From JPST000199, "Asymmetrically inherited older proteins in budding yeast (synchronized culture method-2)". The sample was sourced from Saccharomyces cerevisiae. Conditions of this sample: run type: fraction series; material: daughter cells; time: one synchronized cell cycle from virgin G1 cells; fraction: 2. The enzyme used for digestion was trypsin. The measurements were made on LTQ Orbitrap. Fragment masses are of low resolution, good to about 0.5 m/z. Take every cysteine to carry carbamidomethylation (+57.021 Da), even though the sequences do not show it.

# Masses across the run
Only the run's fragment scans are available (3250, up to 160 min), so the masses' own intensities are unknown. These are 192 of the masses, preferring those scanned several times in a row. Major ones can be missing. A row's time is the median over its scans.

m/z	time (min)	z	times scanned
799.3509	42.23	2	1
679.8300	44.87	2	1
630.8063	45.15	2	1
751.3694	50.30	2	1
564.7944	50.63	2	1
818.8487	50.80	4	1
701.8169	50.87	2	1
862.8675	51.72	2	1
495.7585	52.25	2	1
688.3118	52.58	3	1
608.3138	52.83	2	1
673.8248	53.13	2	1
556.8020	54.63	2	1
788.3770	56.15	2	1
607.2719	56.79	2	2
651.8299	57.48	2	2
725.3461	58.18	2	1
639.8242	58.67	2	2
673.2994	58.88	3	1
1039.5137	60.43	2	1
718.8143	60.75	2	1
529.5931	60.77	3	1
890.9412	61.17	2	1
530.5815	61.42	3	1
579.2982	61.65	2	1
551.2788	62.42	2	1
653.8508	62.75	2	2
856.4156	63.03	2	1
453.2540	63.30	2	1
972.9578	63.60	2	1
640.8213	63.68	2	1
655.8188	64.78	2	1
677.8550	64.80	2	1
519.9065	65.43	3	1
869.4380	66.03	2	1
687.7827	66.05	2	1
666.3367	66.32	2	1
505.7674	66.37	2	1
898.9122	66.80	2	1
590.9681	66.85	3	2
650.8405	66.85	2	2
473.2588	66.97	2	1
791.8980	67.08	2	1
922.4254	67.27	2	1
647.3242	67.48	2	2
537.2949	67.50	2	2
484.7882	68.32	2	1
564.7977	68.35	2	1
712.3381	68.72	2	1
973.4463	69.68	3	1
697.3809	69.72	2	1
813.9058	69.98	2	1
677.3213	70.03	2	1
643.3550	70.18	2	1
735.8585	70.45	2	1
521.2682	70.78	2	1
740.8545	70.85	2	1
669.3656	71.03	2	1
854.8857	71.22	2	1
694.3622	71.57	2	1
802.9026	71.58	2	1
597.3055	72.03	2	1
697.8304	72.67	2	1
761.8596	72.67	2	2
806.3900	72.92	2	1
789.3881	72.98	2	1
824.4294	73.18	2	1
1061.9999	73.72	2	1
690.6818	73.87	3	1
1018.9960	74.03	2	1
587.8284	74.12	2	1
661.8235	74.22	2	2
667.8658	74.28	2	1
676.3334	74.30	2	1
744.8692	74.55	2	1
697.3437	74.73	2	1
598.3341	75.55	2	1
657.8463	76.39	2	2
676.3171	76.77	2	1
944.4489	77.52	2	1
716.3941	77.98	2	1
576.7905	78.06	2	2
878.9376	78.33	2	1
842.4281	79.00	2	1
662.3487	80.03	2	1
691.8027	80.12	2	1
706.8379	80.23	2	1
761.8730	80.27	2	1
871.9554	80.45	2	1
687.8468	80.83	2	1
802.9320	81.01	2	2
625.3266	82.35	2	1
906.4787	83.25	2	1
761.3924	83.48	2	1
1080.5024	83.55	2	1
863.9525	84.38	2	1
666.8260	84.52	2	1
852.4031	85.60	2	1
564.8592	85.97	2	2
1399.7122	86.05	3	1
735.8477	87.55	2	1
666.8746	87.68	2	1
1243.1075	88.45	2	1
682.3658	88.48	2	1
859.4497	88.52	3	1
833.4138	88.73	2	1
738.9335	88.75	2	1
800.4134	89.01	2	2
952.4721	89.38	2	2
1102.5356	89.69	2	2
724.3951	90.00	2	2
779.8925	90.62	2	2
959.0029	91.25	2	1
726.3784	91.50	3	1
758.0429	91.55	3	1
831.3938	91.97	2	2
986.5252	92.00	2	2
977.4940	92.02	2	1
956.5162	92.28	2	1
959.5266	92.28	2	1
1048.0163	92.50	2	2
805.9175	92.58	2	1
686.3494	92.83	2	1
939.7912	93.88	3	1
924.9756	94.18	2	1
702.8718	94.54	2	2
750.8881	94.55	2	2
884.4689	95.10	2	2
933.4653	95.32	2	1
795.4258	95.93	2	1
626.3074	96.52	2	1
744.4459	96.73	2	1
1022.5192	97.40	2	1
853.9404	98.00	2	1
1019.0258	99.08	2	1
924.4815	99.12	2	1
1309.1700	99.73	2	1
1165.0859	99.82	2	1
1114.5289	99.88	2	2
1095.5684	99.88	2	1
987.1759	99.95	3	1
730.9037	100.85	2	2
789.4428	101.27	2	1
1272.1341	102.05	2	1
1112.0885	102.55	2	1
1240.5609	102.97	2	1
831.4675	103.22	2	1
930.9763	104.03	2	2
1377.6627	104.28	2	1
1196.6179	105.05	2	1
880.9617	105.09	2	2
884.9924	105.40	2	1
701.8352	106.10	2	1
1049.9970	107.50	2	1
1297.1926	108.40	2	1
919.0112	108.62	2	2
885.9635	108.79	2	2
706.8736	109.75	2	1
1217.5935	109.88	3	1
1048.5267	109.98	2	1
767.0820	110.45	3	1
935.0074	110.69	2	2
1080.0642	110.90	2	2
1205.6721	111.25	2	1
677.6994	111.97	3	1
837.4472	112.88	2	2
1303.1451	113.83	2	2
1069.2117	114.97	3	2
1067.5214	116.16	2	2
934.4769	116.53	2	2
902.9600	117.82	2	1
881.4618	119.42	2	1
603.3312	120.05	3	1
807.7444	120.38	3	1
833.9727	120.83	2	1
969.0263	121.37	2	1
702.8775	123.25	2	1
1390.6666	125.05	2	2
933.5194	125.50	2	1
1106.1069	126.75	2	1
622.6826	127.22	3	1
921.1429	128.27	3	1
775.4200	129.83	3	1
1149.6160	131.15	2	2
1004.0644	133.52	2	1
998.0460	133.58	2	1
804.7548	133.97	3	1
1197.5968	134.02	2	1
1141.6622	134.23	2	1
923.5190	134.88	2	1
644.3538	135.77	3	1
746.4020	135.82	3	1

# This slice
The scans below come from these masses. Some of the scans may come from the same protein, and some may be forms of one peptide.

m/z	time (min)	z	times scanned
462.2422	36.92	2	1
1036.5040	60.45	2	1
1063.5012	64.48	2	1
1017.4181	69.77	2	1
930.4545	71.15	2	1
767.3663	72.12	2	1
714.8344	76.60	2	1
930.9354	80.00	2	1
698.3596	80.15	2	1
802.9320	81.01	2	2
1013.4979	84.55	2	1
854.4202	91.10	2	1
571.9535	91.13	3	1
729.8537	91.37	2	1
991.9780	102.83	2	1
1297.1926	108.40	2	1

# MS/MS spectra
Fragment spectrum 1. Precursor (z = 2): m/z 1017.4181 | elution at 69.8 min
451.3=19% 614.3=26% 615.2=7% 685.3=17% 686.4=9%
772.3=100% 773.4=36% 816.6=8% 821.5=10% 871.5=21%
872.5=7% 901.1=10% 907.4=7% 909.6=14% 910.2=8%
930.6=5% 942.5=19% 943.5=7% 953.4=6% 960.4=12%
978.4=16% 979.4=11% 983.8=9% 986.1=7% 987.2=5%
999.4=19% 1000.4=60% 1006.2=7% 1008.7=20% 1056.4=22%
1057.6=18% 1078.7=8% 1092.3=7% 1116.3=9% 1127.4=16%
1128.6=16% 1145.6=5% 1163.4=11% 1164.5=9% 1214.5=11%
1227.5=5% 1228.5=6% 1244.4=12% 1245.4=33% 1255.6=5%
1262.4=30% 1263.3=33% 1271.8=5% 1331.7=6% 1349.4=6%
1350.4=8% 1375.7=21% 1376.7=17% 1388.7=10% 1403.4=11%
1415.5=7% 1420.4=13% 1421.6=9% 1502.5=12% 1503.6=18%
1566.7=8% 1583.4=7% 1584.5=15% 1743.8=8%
Fragment matches:
451.3 y4
614.3 y5 +Y
685.3 y6 +A
772.3 y7 +S
871.5 y8 +V
942.5 y9 +A
1056.4 y10 +N
1127.4 y11 +A
1255.6 y12 +Q
1415.5 y13 +C
1502.5 y14 +S
816.6 y15++ +E
909.6 y16++ +W
907.4 b7
978.4 b8 +A
1092.3 b9 +N
1163.4 b10 +A
1262.4 b11 +V
1349.4 b12 +S
1420.4 b13 +A
1583.4 b14 +Y
1743.8 b15 +C
960.4 b8-H2O
1145.6 b10-H2O
1244.4 b11-H2O
1245.4 b11-NH3
1331.7 b12-H2O
1403.4 b13-NH3
1566.7 b14-NH3
1008.7 precursor-H2O++
615.2 y5 iso1
686.4 y6 iso1
773.4 y7 iso1
872.5 y8 iso1
943.5 y9 iso1
979.4 b8 iso1
1057.6 y10 iso1
1164.5 b10 iso1
Leading candidate: DTWESCQANAVSAYCGSK
Probability correct: 0.99
Source protein: Putative uncharacterized oxidoreductase YGL039W (YGL039W, P53183)

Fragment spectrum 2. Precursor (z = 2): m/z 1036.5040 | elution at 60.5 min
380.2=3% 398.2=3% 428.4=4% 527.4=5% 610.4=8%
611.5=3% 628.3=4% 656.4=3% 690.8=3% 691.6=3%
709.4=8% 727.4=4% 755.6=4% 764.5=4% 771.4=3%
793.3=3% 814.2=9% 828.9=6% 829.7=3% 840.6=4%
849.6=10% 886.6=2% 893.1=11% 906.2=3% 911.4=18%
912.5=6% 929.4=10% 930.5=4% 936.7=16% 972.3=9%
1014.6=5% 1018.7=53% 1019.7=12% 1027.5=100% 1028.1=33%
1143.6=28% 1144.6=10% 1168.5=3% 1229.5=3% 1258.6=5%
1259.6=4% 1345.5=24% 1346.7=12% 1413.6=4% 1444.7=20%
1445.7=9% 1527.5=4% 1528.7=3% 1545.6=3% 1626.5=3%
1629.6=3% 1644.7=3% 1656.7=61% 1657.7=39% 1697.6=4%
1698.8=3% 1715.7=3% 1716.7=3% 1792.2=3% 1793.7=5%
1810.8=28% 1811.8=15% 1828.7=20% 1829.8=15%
Fragment matches:
428.4 y4
527.4 y5 +V
656.4 y6 +E
886.6 y8 +TE
1014.6 y9 +Q
1143.6 y10 +E
1258.6 y11 +D
1345.5 y12 +S
1444.7 y13 +V
1656.7 y15 +PD
828.9 y15++
893.1 y16++ +K
936.7 y17++ +S
972.3 y18++ +A
628.3 b6
727.4 b7 +V
814.2 b8 +S
929.4 b9 +D
1545.6 b14
1644.7 b15 +V
1715.7 b16 +A
1828.7 b17 +L
398.2 b4-H2O
610.4 b6-H2O
709.4 b7-H2O
911.4 b9-H2O
1168.5 b11-H2O
1527.5 b14-H2O
1626.5 b15-H2O
1697.6 b16-H2O
1810.8 b17-H2O
1027.5 precursor-H2O++
611.5 b6-H2O iso1
912.5 b9-H2O iso1
930.5 b9 iso1
1144.6 y10 iso1
1259.6 y11 iso1
1346.7 y12 iso1
1445.7 y13 iso1
1528.7 b14-H2O iso1
1657.7 y15 iso1
1716.7 b16 iso1
1829.8 b17 iso1
Leading candidate: EASKPDVSDEQTEEVALPK
Probability correct: 0.99
Source protein: Nucleolar protein 12 (NOP12, Q08208)

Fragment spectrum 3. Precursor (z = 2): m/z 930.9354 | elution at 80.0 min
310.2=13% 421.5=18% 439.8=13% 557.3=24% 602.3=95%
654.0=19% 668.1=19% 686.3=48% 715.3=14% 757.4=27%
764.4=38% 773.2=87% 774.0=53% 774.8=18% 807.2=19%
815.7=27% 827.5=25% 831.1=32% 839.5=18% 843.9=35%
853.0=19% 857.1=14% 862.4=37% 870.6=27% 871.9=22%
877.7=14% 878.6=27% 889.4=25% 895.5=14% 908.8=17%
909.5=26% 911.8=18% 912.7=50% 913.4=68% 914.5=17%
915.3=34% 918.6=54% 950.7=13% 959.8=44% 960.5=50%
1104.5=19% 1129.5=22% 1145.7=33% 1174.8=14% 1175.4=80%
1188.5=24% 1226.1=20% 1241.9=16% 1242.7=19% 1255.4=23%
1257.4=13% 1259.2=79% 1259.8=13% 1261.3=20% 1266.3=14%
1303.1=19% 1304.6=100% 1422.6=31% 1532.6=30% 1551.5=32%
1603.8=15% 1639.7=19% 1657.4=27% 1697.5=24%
Fragment matches:
310.2 y2 +YK
602.3 y4 +YE
715.3 y5 +I
862.4 y6 +F
1104.5 y8 +NQ
1175.4 y9 +A
1304.6 y10 +E
1532.6 y12 +DI
831.1 y13++ +Q
895.5 y14++ +E
557.3 b5
686.3 b6 +E
757.4 b7 +A
1422.6 b12
1551.5 b13 +E
668.1 b6-H2O
1129.5 b10-NH3
Leading candidate: AEQDIEANQFIYEYK
Probability correct: 0.99
Source protein: Histone-lysine N-methyltransferase, H3 lysine-36 specific (SET2, P46995)

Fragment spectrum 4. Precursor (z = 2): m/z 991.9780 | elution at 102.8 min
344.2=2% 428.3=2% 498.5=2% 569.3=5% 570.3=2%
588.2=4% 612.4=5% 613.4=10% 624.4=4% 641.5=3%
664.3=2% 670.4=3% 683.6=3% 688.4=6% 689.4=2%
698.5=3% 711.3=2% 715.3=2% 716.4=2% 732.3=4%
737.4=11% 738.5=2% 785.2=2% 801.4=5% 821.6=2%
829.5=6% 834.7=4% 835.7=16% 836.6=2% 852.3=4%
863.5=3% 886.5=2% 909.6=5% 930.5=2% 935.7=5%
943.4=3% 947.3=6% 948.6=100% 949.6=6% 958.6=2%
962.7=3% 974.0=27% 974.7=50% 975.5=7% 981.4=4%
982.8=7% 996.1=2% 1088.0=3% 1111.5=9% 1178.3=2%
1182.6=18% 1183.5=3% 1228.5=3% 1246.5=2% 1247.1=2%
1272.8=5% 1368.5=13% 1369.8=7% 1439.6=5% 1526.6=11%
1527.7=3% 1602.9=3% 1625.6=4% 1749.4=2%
Fragment matches:
624.4 y6
737.4 y7 +I
852.3 y8 +D
1111.5 y11 +DSG
1182.6 y12 +A
1368.5 y13 +W
1439.6 y14 +A
1526.6 y15 +S
801.4 b7
1246.5 b12
1228.5 b12-H2O
738.5 y7 iso1
1183.5 y12 iso1
1527.7 y15 iso1
Leading candidate: IPFVSAWADSGDIGGEFSK
Probability correct: 0.99
Source protein: Probable proline--tRNA ligase, mitochondrial (AIM10, P39965)

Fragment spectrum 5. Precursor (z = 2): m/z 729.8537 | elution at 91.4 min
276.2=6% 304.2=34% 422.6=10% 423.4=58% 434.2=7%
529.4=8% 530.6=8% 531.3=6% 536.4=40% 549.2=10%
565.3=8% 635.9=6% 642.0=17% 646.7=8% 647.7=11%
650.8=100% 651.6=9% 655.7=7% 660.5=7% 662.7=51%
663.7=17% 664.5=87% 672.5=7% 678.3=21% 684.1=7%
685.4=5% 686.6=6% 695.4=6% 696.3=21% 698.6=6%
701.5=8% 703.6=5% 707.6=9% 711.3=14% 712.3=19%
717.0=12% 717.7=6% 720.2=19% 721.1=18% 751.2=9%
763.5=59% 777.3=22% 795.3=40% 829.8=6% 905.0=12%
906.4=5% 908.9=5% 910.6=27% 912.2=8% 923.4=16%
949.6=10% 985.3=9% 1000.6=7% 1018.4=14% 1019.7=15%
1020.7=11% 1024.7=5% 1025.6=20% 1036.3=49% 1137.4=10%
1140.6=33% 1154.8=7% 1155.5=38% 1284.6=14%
Fragment matches:
423.4 y3 +LER[+6.0201]
536.4 y4 +I
664.5 y5 +Q
763.5 y6 +V
910.6 y7 +F
1025.6 y8 +D
1140.6 y9 +D
650.8 y10++ +C
686.6 y11++ +A
434.2 b4
549.2 b5 +D
696.3 b6 +F
795.3 b7 +V
923.4 b8 +Q
642.0 y10-H2O++
531.3 b5-H2O
678.3 b6-H2O
777.3 b7-H2O
906.4 b8-NH3
1018.4 b9-H2O
Leading candidate: SACDDFVQILER[+6.0201]
Probability correct: 0.99
Source protein: Deoxyribonuclease Tat-D (YBL055C, P34220)

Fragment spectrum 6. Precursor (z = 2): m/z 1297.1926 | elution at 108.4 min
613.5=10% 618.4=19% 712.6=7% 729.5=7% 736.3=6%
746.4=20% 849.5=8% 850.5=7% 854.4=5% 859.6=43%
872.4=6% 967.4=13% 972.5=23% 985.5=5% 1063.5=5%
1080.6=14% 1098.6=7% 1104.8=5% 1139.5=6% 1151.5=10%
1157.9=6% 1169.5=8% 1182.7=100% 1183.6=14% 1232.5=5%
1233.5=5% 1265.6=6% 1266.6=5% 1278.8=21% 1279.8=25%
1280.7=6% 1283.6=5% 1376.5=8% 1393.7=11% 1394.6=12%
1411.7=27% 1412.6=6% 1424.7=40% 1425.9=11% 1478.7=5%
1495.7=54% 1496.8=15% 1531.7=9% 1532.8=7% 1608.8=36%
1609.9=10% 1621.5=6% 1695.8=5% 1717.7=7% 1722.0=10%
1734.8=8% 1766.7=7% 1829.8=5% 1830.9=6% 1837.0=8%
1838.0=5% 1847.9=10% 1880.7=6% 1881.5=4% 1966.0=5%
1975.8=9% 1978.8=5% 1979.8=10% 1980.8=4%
Fragment matches:
618.4 y5
746.4 y6 +Q
859.6 y7 +L
972.5 y8 +L
1182.7 y10 +PL
1424.7 y12 +NQ
1495.7 y13 +A
1608.8 y14 +L
1722.0 y15 +I
1837.0 y16 +D
1966.0 y17 +E
872.4 b8
985.5 b9 +I
1098.6 b10 +L
1169.5 b11 +A
1283.6 b12 +N
1411.7 b13 +Q
1734.8 b16 +PLL
1847.9 b17 +L
1975.8 b18 +Q
1478.7 y13-NH3
854.4 b8-H2O
967.4 b9-H2O
1080.6 b10-H2O
1151.5 b11-H2O
1265.6 b12-H2O
1393.7 b13-H2O
1394.6 b13-NH3
1183.6 y10 iso1
1412.6 b13 iso1
1425.9 y12 iso1
1496.8 y13 iso1
1609.9 y14 iso1
1838.0 y16 iso1
Leading candidate: IGTINEEDILANQPLLLQSIQDR
Probability correct: 0.99
Source protein: Nucleosome assembly protein (NAP1, P25293)

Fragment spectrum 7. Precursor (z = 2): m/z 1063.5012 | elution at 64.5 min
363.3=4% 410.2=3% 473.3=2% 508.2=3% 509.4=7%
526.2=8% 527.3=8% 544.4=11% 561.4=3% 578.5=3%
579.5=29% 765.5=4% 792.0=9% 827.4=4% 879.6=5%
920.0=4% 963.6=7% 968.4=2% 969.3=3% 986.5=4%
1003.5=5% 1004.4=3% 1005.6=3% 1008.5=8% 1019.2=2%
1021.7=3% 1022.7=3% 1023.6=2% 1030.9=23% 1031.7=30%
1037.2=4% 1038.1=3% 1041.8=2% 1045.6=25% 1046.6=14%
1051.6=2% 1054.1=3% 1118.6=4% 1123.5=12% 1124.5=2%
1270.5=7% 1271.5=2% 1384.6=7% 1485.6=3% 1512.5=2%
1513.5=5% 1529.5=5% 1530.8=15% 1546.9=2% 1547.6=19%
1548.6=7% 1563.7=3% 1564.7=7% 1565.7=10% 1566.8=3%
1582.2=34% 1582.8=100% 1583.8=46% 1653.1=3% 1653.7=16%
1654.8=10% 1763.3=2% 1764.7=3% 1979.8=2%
Fragment matches:
579.5 y5
765.5 y7 +GE
879.6 y8 +N
1008.5 y9 +E
1123.5 y10 +D
1270.5 y11 +F
1384.6 y12 +N
1485.6 y13 +T
1582.8 y14 +P
792.0 y14++
1653.7 y15 +A
827.4 y15++
920.0 y17++ +NA
963.6 y18++ +S
473.3 b5
544.4 b6 +A
1003.5 b10
1118.6 b11 +D
1547.6 b15
561.4 y5-H2O
1564.7 y14-H2O
1565.7 y14-NH3
526.2 b6-H2O
527.3 b6-NH3
986.5 b10-NH3
1530.8 b15-NH3
1004.4 b10 iso1
1124.5 y10 iso1
1271.5 y11 iso1
1548.6 b15 iso1
1566.8 y14-NH3 iso1
1583.8 y14 iso1
1654.8 y15 iso1
Leading candidate: VTSNAAPTNFDENGEPLSEK[+6.0201]
Probability correct: 0.99
Source protein: ATPase histone chaperone YTA7 (YTA7, P40340)

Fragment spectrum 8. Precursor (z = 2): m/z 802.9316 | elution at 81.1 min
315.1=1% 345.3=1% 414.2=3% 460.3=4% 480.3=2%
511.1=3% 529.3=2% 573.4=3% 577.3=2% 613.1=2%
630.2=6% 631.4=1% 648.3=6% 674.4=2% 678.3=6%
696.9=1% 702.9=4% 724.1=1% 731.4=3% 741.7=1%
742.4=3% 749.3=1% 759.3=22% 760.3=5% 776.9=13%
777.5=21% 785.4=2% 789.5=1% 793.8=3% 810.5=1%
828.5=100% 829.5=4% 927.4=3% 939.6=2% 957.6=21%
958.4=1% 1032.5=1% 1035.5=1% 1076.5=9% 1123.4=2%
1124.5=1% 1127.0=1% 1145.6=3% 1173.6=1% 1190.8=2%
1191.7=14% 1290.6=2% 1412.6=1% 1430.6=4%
Fragment matches: -
Leading candidate: no peptide assigned

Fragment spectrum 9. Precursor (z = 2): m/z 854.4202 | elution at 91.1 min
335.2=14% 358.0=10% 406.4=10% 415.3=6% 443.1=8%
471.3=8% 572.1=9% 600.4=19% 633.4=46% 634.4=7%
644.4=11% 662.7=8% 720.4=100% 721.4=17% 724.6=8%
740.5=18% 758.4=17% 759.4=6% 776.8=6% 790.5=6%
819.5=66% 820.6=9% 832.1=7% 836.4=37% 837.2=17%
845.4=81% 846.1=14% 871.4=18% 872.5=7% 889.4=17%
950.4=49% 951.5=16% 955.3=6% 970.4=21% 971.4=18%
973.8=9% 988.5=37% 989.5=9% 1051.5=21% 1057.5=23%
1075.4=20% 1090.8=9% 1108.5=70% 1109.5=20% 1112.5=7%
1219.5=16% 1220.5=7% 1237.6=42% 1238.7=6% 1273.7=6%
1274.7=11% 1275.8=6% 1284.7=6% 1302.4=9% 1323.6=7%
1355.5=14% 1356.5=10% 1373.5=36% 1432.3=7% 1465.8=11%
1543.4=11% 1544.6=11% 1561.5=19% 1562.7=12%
Fragment matches:
335.2 y3 +GMK
406.4 y4 +A
633.4 y6 +NL
720.4 y7 +S
819.5 y8 +V
950.4 y9 +M
1051.5 y10 +T
1108.5 y11 +G
1237.6 y12 +E
1465.8 y14 +DI
358.0 b3 +IED
471.3 b4 +I
600.4 b5 +E
758.4 b7 +GT
889.4 b8 +M
988.5 b9 +V
1075.4 b10 +S
1302.4 b12 +NL
1373.5 b13 +A
1561.5 b15 +GM
1219.5 y12-H2O
740.5 b7-H2O
871.4 b8-H2O
970.4 b9-H2O
1057.5 b10-H2O
1284.7 b12-H2O
443.1 a4
572.1 a5
845.4 precursor-H2O++
634.4 y6 iso1
721.4 y7 iso1
759.4 b7 iso1
820.6 y8 iso1
872.5 b8-H2O iso1
951.5 y9 iso1
989.5 b9 iso1
1109.5 y11 iso1
1238.7 y12 iso1
Leading candidate: IEDIEGTMVSNLAGMK
Probability correct: 0.99
Source protein: Glucose-6-phosphate 1-epimerase (YMR099C, Q03161)

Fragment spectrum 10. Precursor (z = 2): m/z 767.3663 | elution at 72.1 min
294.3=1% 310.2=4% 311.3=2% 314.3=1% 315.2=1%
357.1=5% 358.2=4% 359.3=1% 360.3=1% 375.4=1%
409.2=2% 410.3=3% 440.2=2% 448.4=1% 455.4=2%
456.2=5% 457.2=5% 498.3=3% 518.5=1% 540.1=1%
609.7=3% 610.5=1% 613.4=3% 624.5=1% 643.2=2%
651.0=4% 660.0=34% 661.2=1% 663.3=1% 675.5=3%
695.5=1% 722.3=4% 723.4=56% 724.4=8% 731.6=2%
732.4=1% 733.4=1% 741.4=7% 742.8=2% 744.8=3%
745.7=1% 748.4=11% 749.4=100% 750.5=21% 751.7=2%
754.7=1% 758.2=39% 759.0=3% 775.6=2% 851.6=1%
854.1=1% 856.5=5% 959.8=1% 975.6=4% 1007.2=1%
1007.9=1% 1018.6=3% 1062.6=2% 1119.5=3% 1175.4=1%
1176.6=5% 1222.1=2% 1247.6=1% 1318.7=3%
Fragment matches: -
Leading candidate: no confident match

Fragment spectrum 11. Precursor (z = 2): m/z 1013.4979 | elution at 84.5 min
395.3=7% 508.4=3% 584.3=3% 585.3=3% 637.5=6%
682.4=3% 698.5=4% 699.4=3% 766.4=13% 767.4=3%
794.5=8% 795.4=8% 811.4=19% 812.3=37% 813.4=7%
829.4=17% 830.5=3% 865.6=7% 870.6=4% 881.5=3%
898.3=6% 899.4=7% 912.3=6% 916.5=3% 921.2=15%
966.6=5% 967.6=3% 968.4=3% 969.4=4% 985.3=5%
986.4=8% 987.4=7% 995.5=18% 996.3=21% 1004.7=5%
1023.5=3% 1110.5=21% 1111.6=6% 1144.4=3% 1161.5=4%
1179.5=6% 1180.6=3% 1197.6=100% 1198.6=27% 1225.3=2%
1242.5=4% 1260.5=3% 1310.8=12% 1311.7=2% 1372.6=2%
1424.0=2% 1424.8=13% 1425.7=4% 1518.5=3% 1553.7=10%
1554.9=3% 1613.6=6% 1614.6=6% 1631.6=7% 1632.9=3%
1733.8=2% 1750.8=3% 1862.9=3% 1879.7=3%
Fragment matches:
395.3 y3 +LEK[+6.0201]
508.4 y4 +I
637.5 y5 +E
766.4 y6 +E
865.6 y7 +V
966.6 y8 +T
1023.5 y9 +G
1110.5 y10 +S
1197.6 y11 +S
1310.8 y12 +I
1424.8 y13 +N
1553.7 y14 +E
870.6 y16++ +GE
921.2 y17++ +T
829.4 b8
916.5 b9 +S
1161.5 b12 +SGT
1260.5 b13 +V
1518.5 b15 +EE
1631.6 b16 +I
1179.5 y11-H2O
584.3 b6-H2O
811.4 b8-H2O
812.3 b8-NH3
898.3 b9-H2O
899.4 b9-NH3
985.3 b10-H2O
986.4 b10-NH3
1144.4 b12-NH3
1242.5 b13-H2O
1372.6 b14-NH3
1004.7 precursor-H2O++
767.4 y6 iso1
813.4 b8-NH3 iso1
830.5 b8 iso1
967.6 y8 iso1
1111.6 y10 iso1
1198.6 y11 iso1
1311.7 y12 iso1
1425.7 y13 iso1
1554.9 y14 iso1
Leading candidate: ANTGEENISSGTVEEILEK[+6.0201]
Probability correct: 0.99
Source protein: Sphingoid long chain base kinase 4 (LCB4, Q12246)

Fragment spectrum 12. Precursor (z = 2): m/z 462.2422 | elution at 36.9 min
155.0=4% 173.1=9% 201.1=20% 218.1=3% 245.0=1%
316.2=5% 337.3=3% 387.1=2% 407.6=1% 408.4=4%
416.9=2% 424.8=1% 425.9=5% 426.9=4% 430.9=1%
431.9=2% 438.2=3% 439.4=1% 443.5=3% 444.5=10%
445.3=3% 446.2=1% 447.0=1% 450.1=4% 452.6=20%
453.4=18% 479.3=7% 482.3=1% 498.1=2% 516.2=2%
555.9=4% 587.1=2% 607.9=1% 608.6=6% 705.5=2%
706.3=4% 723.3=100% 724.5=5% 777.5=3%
Fragment matches:
337.3 y3 +LAK[+6.0201]
408.4 y4 +A
479.3 y5 +A
608.6 y6 +E
723.3 y7 +D
201.1 b2 +AE
316.2 b3 +D
706.3 y7-NH3
173.1 a2
724.5 y7 iso1
Leading candidate: AEDEAALAK[+6.0201]
Probability correct: 0.99
Source protein: Large ribosomal subunit protein eL8A (RPL8A, P17076) (or a close relative)

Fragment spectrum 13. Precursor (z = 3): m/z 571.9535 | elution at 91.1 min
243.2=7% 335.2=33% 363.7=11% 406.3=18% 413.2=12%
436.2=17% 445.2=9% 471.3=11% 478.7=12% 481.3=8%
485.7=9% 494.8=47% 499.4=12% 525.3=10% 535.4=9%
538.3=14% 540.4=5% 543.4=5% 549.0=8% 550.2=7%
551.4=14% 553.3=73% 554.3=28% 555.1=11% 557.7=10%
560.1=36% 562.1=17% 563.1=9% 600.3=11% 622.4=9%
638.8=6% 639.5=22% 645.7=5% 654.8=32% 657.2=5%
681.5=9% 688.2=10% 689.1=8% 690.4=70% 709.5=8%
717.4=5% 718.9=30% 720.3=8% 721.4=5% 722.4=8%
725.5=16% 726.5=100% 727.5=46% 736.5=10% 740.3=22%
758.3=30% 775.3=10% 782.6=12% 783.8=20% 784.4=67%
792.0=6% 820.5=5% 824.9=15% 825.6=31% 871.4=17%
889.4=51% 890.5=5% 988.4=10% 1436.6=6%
Compared with scan 9, this peptide measures about 6.01 Da heavier. Recurring here: scan 9's b4, b5, b7, b8 and b9. Shifted by that mass: that scan's y6 to 639.5, y7 to 726.5, y8 to 825.6.
Fragment matches:
525.3 y5
639.5 y6 +N
726.5 y7 +S
363.7 y7++
825.6 y8 +V
413.2 y8++
478.7 y9++ +M
557.7 y11++ +GT
736.5 y14++ +DIE
243.2 b2 +IE
471.3 b4 +DI
600.3 b5 +E
657.2 b6 +G
758.3 b7 +T
889.4 b8 +M
445.2 b8++
988.4 b9 +V
494.8 b9++
538.3 b10++ +S
709.5 y7-NH3
549.0 y11-H2O++
792.0 y15-H2O++
871.4 b8-H2O
622.4 y12++ or y6-NH3
727.5 y7 iso1
890.5 b8 iso1
Leading candidate: IEDIEGTMVSNLAGMK[+6.0201]
Probability correct: 0.99
Source protein: Glucose-6-phosphate 1-epimerase (YMR099C, Q03161)

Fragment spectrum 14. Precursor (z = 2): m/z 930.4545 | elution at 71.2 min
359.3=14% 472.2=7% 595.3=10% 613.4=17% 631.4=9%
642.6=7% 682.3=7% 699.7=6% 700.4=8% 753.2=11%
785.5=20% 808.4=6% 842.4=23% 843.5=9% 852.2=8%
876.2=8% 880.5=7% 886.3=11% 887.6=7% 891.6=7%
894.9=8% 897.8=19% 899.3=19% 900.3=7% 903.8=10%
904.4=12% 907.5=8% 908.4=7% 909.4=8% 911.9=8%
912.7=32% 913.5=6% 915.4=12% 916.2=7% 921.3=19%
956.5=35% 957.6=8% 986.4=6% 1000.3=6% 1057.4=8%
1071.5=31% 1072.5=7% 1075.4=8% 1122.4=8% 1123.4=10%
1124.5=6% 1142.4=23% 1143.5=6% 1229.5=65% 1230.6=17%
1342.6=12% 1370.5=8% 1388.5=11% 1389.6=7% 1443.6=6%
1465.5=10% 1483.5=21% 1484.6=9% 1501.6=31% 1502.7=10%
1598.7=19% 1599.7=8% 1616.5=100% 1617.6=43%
Fragment matches:
359.3 y3 +DPK
472.2 y4 +I
785.5 y7 +PSE
842.4 y8 +G
899.3 y9 +G
956.5 y10 +G
1071.5 y11 +D
1142.4 y12 +A
1229.5 y13 +S
1342.6 y14 +I
1443.6 y15 +T
808.4 y17++ +TA
631.4 b6
904.4 b9 +SAD
1075.4 b12 +GGG
1388.5 b15 +PSE
1501.6 b16 +I
1616.5 b17 +D
613.4 b6-H2O
700.4 b7-H2O
886.3 b9-H2O
1000.3 b11-H2O
1057.4 b12-H2O
1370.5 b15-H2O
1598.7 b17-H2O or y17-NH3
921.3 precursor-H2O++
843.5 y8 iso1
900.3 y9 iso1
957.6 y10 iso1
1072.5 y11 iso1
1143.5 y12 iso1
1230.6 y13 iso1
1389.6 b15 iso1
1502.7 b16 iso1
1617.6 b17 iso1
Leading candidate: LMTATISADGGGPSEIDPK
Probability correct: 0.99
Source protein: Carnitine O-acetyltransferase YAT2 (YAT2, P40017)

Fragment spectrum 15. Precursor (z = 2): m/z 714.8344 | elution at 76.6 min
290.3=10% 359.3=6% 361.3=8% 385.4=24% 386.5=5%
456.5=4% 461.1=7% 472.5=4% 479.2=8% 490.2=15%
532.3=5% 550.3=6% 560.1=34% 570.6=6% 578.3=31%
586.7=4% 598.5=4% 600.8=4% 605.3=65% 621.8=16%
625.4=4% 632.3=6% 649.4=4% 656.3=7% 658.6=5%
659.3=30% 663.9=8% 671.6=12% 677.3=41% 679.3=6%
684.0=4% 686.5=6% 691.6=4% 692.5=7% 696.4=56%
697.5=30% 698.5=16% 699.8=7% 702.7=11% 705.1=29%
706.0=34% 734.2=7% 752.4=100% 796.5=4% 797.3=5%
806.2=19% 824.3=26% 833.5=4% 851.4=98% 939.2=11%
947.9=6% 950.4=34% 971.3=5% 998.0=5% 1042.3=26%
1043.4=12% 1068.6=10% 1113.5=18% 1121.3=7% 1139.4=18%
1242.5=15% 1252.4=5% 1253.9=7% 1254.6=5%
Fragment matches:
290.3 y2 +DR
490.2 y4 +EA
605.3 y5 +D
752.4 y6 +F
851.4 y7 +V
950.4 y8 +V
1113.5 y9 +Y
1242.5 y10 +E
621.8 y10++
671.6 y11++ +V
479.2 b4
578.3 b5 +V
677.3 b6 +V
824.3 b7 +F
1068.6 b9 +DE
1139.4 b10 +A
1254.6 b11 +D
734.2 y6-H2O
833.5 y7-H2O
461.1 b4-H2O
560.1 b5-H2O
659.3 b6-H2O
550.3 a5
796.5 a7
706.0 precursor-H2O++
Leading candidate: SVEYVVFDEADR
Probability correct: 0.99
Source protein: ATP-dependent RNA helicase DBP10 (DBP10, Q12389)

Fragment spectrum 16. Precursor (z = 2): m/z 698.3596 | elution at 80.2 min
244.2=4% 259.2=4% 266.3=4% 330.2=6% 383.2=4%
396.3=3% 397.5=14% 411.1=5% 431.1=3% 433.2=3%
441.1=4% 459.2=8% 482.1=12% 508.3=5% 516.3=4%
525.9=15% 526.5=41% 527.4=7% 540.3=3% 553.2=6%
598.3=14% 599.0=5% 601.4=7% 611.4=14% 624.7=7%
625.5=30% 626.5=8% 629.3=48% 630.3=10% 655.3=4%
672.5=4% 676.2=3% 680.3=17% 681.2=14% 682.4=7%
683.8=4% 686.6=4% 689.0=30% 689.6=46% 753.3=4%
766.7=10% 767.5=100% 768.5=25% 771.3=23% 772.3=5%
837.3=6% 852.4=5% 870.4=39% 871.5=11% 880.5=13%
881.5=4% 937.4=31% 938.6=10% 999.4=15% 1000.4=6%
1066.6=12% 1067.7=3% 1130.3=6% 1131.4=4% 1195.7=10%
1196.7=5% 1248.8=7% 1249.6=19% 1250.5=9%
Fragment matches:
266.3 y2 +LK[+6.0201]
397.5 y3 +M
526.5 y4 +E
625.5 y5 +V
767.5 y7 +AA
880.5 y8 +I
937.4 y9 +G
1066.6 y10 +E
1195.7 y11 +E
598.3 y11++
330.2 b3 +AEE
459.2 b4 +E
516.3 b5 +G
629.3 b6 +I
771.3 b8 +AA
870.4 b9 +V
999.4 b10 +E
1130.3 b11 +M
508.3 y4-H2O
611.4 b6-H2O
753.3 b8-H2O
852.4 b9-H2O
431.1 a4
689.6 precursor-H2O++
527.4 y4 iso1
626.5 y5 iso1
630.3 b6 iso1
768.5 y7 iso1
772.3 b8 iso1
871.5 b9 iso1
881.5 y8 iso1
938.6 y9 iso1
1000.4 b10 iso1
1067.7 y10 iso1
1131.4 b11 iso1
1196.7 y11 iso1
Leading candidate: AEEEGIAAVEMLK[+6.0201]
Probability correct: 0.99
Source protein: Dihydrolipoyl dehydrogenase, mitochondrial (LPD1, P09624)

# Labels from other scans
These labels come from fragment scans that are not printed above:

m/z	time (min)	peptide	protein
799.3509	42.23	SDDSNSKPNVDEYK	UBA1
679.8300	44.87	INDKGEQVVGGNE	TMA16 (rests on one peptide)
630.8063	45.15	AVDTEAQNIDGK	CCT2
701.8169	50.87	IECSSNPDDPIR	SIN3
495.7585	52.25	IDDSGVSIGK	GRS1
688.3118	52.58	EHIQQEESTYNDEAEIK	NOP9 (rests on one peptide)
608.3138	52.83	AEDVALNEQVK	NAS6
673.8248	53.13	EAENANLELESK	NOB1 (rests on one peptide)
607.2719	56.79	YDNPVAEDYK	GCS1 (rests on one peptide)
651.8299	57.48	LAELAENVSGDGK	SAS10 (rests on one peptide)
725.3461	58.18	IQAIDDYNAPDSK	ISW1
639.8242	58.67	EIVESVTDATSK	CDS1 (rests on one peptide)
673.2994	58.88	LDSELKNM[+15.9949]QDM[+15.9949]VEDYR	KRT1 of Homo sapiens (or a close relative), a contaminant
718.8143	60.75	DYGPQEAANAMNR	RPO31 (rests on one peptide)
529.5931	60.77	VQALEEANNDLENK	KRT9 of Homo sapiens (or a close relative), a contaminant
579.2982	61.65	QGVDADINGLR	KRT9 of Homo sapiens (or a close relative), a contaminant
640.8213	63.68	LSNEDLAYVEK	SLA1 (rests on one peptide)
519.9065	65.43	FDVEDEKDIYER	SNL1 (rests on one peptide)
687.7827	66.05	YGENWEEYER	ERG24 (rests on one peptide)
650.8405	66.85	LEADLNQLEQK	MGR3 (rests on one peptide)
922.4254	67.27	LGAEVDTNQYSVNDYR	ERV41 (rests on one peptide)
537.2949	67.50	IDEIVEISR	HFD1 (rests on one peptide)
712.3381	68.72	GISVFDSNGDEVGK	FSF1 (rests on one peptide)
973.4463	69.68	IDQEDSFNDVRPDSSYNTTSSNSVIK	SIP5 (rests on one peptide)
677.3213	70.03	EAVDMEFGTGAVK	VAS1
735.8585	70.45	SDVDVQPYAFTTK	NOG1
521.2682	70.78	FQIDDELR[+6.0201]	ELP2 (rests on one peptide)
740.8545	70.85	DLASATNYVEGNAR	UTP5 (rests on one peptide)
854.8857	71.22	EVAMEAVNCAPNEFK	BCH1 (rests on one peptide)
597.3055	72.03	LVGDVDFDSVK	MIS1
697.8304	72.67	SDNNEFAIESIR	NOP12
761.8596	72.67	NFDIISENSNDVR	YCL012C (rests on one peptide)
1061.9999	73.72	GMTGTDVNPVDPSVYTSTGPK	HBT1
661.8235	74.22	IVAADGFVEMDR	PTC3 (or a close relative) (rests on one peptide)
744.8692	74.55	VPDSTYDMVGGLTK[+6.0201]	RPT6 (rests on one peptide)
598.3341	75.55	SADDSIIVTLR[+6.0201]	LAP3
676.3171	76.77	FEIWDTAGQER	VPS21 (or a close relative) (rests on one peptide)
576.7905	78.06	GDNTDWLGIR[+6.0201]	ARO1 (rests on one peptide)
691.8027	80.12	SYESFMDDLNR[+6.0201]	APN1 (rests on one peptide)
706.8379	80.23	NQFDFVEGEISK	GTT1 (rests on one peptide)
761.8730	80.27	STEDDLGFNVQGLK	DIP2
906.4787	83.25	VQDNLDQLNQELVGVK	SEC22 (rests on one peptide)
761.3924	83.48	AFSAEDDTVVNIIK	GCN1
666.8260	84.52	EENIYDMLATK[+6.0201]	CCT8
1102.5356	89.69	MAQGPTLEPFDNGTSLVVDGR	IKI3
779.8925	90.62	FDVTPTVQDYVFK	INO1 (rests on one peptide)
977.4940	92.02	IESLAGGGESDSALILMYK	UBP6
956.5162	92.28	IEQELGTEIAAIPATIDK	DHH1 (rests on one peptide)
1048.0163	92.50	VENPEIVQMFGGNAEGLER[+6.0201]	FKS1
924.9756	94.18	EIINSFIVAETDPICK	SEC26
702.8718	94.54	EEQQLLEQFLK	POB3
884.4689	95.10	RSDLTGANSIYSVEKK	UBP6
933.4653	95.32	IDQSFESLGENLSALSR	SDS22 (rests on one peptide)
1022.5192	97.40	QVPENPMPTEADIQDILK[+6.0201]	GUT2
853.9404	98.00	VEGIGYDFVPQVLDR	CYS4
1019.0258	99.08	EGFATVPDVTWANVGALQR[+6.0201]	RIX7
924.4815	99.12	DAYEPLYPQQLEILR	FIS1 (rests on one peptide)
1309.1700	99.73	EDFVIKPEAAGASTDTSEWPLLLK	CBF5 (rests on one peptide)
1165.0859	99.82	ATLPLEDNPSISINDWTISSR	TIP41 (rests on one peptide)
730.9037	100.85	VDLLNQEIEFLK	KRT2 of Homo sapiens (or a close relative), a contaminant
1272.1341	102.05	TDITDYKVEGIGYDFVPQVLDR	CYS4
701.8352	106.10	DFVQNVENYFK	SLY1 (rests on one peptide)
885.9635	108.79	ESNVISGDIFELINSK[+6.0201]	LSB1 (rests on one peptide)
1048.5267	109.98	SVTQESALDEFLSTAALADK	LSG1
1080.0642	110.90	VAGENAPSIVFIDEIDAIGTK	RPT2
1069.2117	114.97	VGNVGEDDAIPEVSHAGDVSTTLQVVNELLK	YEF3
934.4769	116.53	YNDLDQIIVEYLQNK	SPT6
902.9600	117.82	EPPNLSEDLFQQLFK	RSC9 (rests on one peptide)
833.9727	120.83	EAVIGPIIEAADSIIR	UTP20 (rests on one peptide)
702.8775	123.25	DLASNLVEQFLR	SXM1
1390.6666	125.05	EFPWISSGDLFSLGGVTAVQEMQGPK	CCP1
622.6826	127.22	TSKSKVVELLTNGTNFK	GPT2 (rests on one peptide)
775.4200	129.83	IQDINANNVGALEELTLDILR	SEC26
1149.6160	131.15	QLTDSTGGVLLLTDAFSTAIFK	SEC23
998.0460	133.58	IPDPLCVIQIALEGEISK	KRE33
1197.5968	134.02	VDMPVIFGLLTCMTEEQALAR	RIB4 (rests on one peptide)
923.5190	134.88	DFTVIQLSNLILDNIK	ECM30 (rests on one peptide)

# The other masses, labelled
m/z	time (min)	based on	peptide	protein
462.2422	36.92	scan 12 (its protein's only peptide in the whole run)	AEDEAALAK[+6.0201]	RPL8A (or a close relative) (rests on one peptide)
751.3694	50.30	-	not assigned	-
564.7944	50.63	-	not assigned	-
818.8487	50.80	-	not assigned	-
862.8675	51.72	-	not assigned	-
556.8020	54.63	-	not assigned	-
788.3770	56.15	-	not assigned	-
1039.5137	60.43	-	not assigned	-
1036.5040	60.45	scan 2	EASKPDVSDEQTEEVALPK	NOP12
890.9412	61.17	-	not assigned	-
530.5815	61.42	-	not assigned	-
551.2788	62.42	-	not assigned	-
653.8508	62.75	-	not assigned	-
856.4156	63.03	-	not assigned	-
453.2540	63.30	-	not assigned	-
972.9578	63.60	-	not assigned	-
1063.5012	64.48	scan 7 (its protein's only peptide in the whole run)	VTSNAAPTNFDENGEPLSEK[+6.0201]	YTA7 (rests on one peptide)
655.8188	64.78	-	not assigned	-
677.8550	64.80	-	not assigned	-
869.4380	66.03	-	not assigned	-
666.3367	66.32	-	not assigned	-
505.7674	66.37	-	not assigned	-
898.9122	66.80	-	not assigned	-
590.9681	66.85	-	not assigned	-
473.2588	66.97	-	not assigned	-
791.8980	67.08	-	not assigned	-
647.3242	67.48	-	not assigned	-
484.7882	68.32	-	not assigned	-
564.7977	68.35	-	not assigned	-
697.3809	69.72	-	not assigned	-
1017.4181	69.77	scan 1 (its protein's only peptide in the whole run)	DTWESCQANAVSAYCGSK	YGL039W (rests on one peptide)
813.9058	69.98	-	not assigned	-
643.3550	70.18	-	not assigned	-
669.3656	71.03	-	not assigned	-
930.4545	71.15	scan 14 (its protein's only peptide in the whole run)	LMTATISADGGGPSEIDPK	YAT2 (rests on one peptide)
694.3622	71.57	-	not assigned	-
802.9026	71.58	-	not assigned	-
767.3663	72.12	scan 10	not assigned	-
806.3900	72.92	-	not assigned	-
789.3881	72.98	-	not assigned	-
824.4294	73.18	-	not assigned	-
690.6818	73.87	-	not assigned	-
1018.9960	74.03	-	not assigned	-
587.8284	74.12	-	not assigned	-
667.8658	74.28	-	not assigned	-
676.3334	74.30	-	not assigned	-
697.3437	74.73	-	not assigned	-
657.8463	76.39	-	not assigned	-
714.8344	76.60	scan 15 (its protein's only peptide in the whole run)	SVEYVVFDEADR	DBP10 (rests on one peptide)
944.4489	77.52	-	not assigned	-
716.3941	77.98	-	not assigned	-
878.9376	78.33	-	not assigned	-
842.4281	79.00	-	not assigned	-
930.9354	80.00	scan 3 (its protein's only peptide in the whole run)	AEQDIEANQFIYEYK	SET2 (rests on one peptide)
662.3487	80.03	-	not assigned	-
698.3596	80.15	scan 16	AEEEGIAAVEMLK[+6.0201]	LPD1
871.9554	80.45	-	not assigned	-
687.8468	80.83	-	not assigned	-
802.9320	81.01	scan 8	not assigned	-
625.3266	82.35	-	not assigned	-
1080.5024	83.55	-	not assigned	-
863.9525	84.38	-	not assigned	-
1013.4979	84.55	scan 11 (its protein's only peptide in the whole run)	ANTGEENISSGTVEEILEK[+6.0201]	LCB4 (rests on one peptide)
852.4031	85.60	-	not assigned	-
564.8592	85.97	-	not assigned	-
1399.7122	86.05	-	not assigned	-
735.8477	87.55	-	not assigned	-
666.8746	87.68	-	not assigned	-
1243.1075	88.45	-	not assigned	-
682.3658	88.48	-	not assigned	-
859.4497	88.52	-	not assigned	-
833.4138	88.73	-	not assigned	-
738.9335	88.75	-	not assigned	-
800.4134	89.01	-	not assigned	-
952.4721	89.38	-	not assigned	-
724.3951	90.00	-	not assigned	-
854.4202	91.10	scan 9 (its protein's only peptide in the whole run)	IEDIEGTMVSNLAGMK	YMR099C (rests on one peptide)
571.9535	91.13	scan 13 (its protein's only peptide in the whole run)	IEDIEGTMVSNLAGMK[+6.0201]	YMR099C (rests on one peptide)
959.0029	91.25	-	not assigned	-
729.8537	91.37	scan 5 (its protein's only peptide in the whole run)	SACDDFVQILER[+6.0201]	YBL055C (rests on one peptide)
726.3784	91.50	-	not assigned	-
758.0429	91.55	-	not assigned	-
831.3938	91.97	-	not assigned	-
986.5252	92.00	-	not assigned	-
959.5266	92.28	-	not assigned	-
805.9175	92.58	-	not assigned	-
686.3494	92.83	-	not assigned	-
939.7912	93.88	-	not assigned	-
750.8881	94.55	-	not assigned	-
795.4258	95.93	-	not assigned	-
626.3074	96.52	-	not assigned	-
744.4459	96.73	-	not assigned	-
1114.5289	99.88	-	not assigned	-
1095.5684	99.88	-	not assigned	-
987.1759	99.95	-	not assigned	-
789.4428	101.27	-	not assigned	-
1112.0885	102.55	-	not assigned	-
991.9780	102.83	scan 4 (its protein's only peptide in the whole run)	IPFVSAWADSGDIGGEFSK	AIM10 (rests on one peptide)
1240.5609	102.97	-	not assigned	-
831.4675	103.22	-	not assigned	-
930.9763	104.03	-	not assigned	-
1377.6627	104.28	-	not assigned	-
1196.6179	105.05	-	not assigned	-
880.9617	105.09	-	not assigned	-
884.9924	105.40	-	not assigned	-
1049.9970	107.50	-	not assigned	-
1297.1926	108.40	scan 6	IGTINEEDILANQPLLLQSIQDR	NAP1
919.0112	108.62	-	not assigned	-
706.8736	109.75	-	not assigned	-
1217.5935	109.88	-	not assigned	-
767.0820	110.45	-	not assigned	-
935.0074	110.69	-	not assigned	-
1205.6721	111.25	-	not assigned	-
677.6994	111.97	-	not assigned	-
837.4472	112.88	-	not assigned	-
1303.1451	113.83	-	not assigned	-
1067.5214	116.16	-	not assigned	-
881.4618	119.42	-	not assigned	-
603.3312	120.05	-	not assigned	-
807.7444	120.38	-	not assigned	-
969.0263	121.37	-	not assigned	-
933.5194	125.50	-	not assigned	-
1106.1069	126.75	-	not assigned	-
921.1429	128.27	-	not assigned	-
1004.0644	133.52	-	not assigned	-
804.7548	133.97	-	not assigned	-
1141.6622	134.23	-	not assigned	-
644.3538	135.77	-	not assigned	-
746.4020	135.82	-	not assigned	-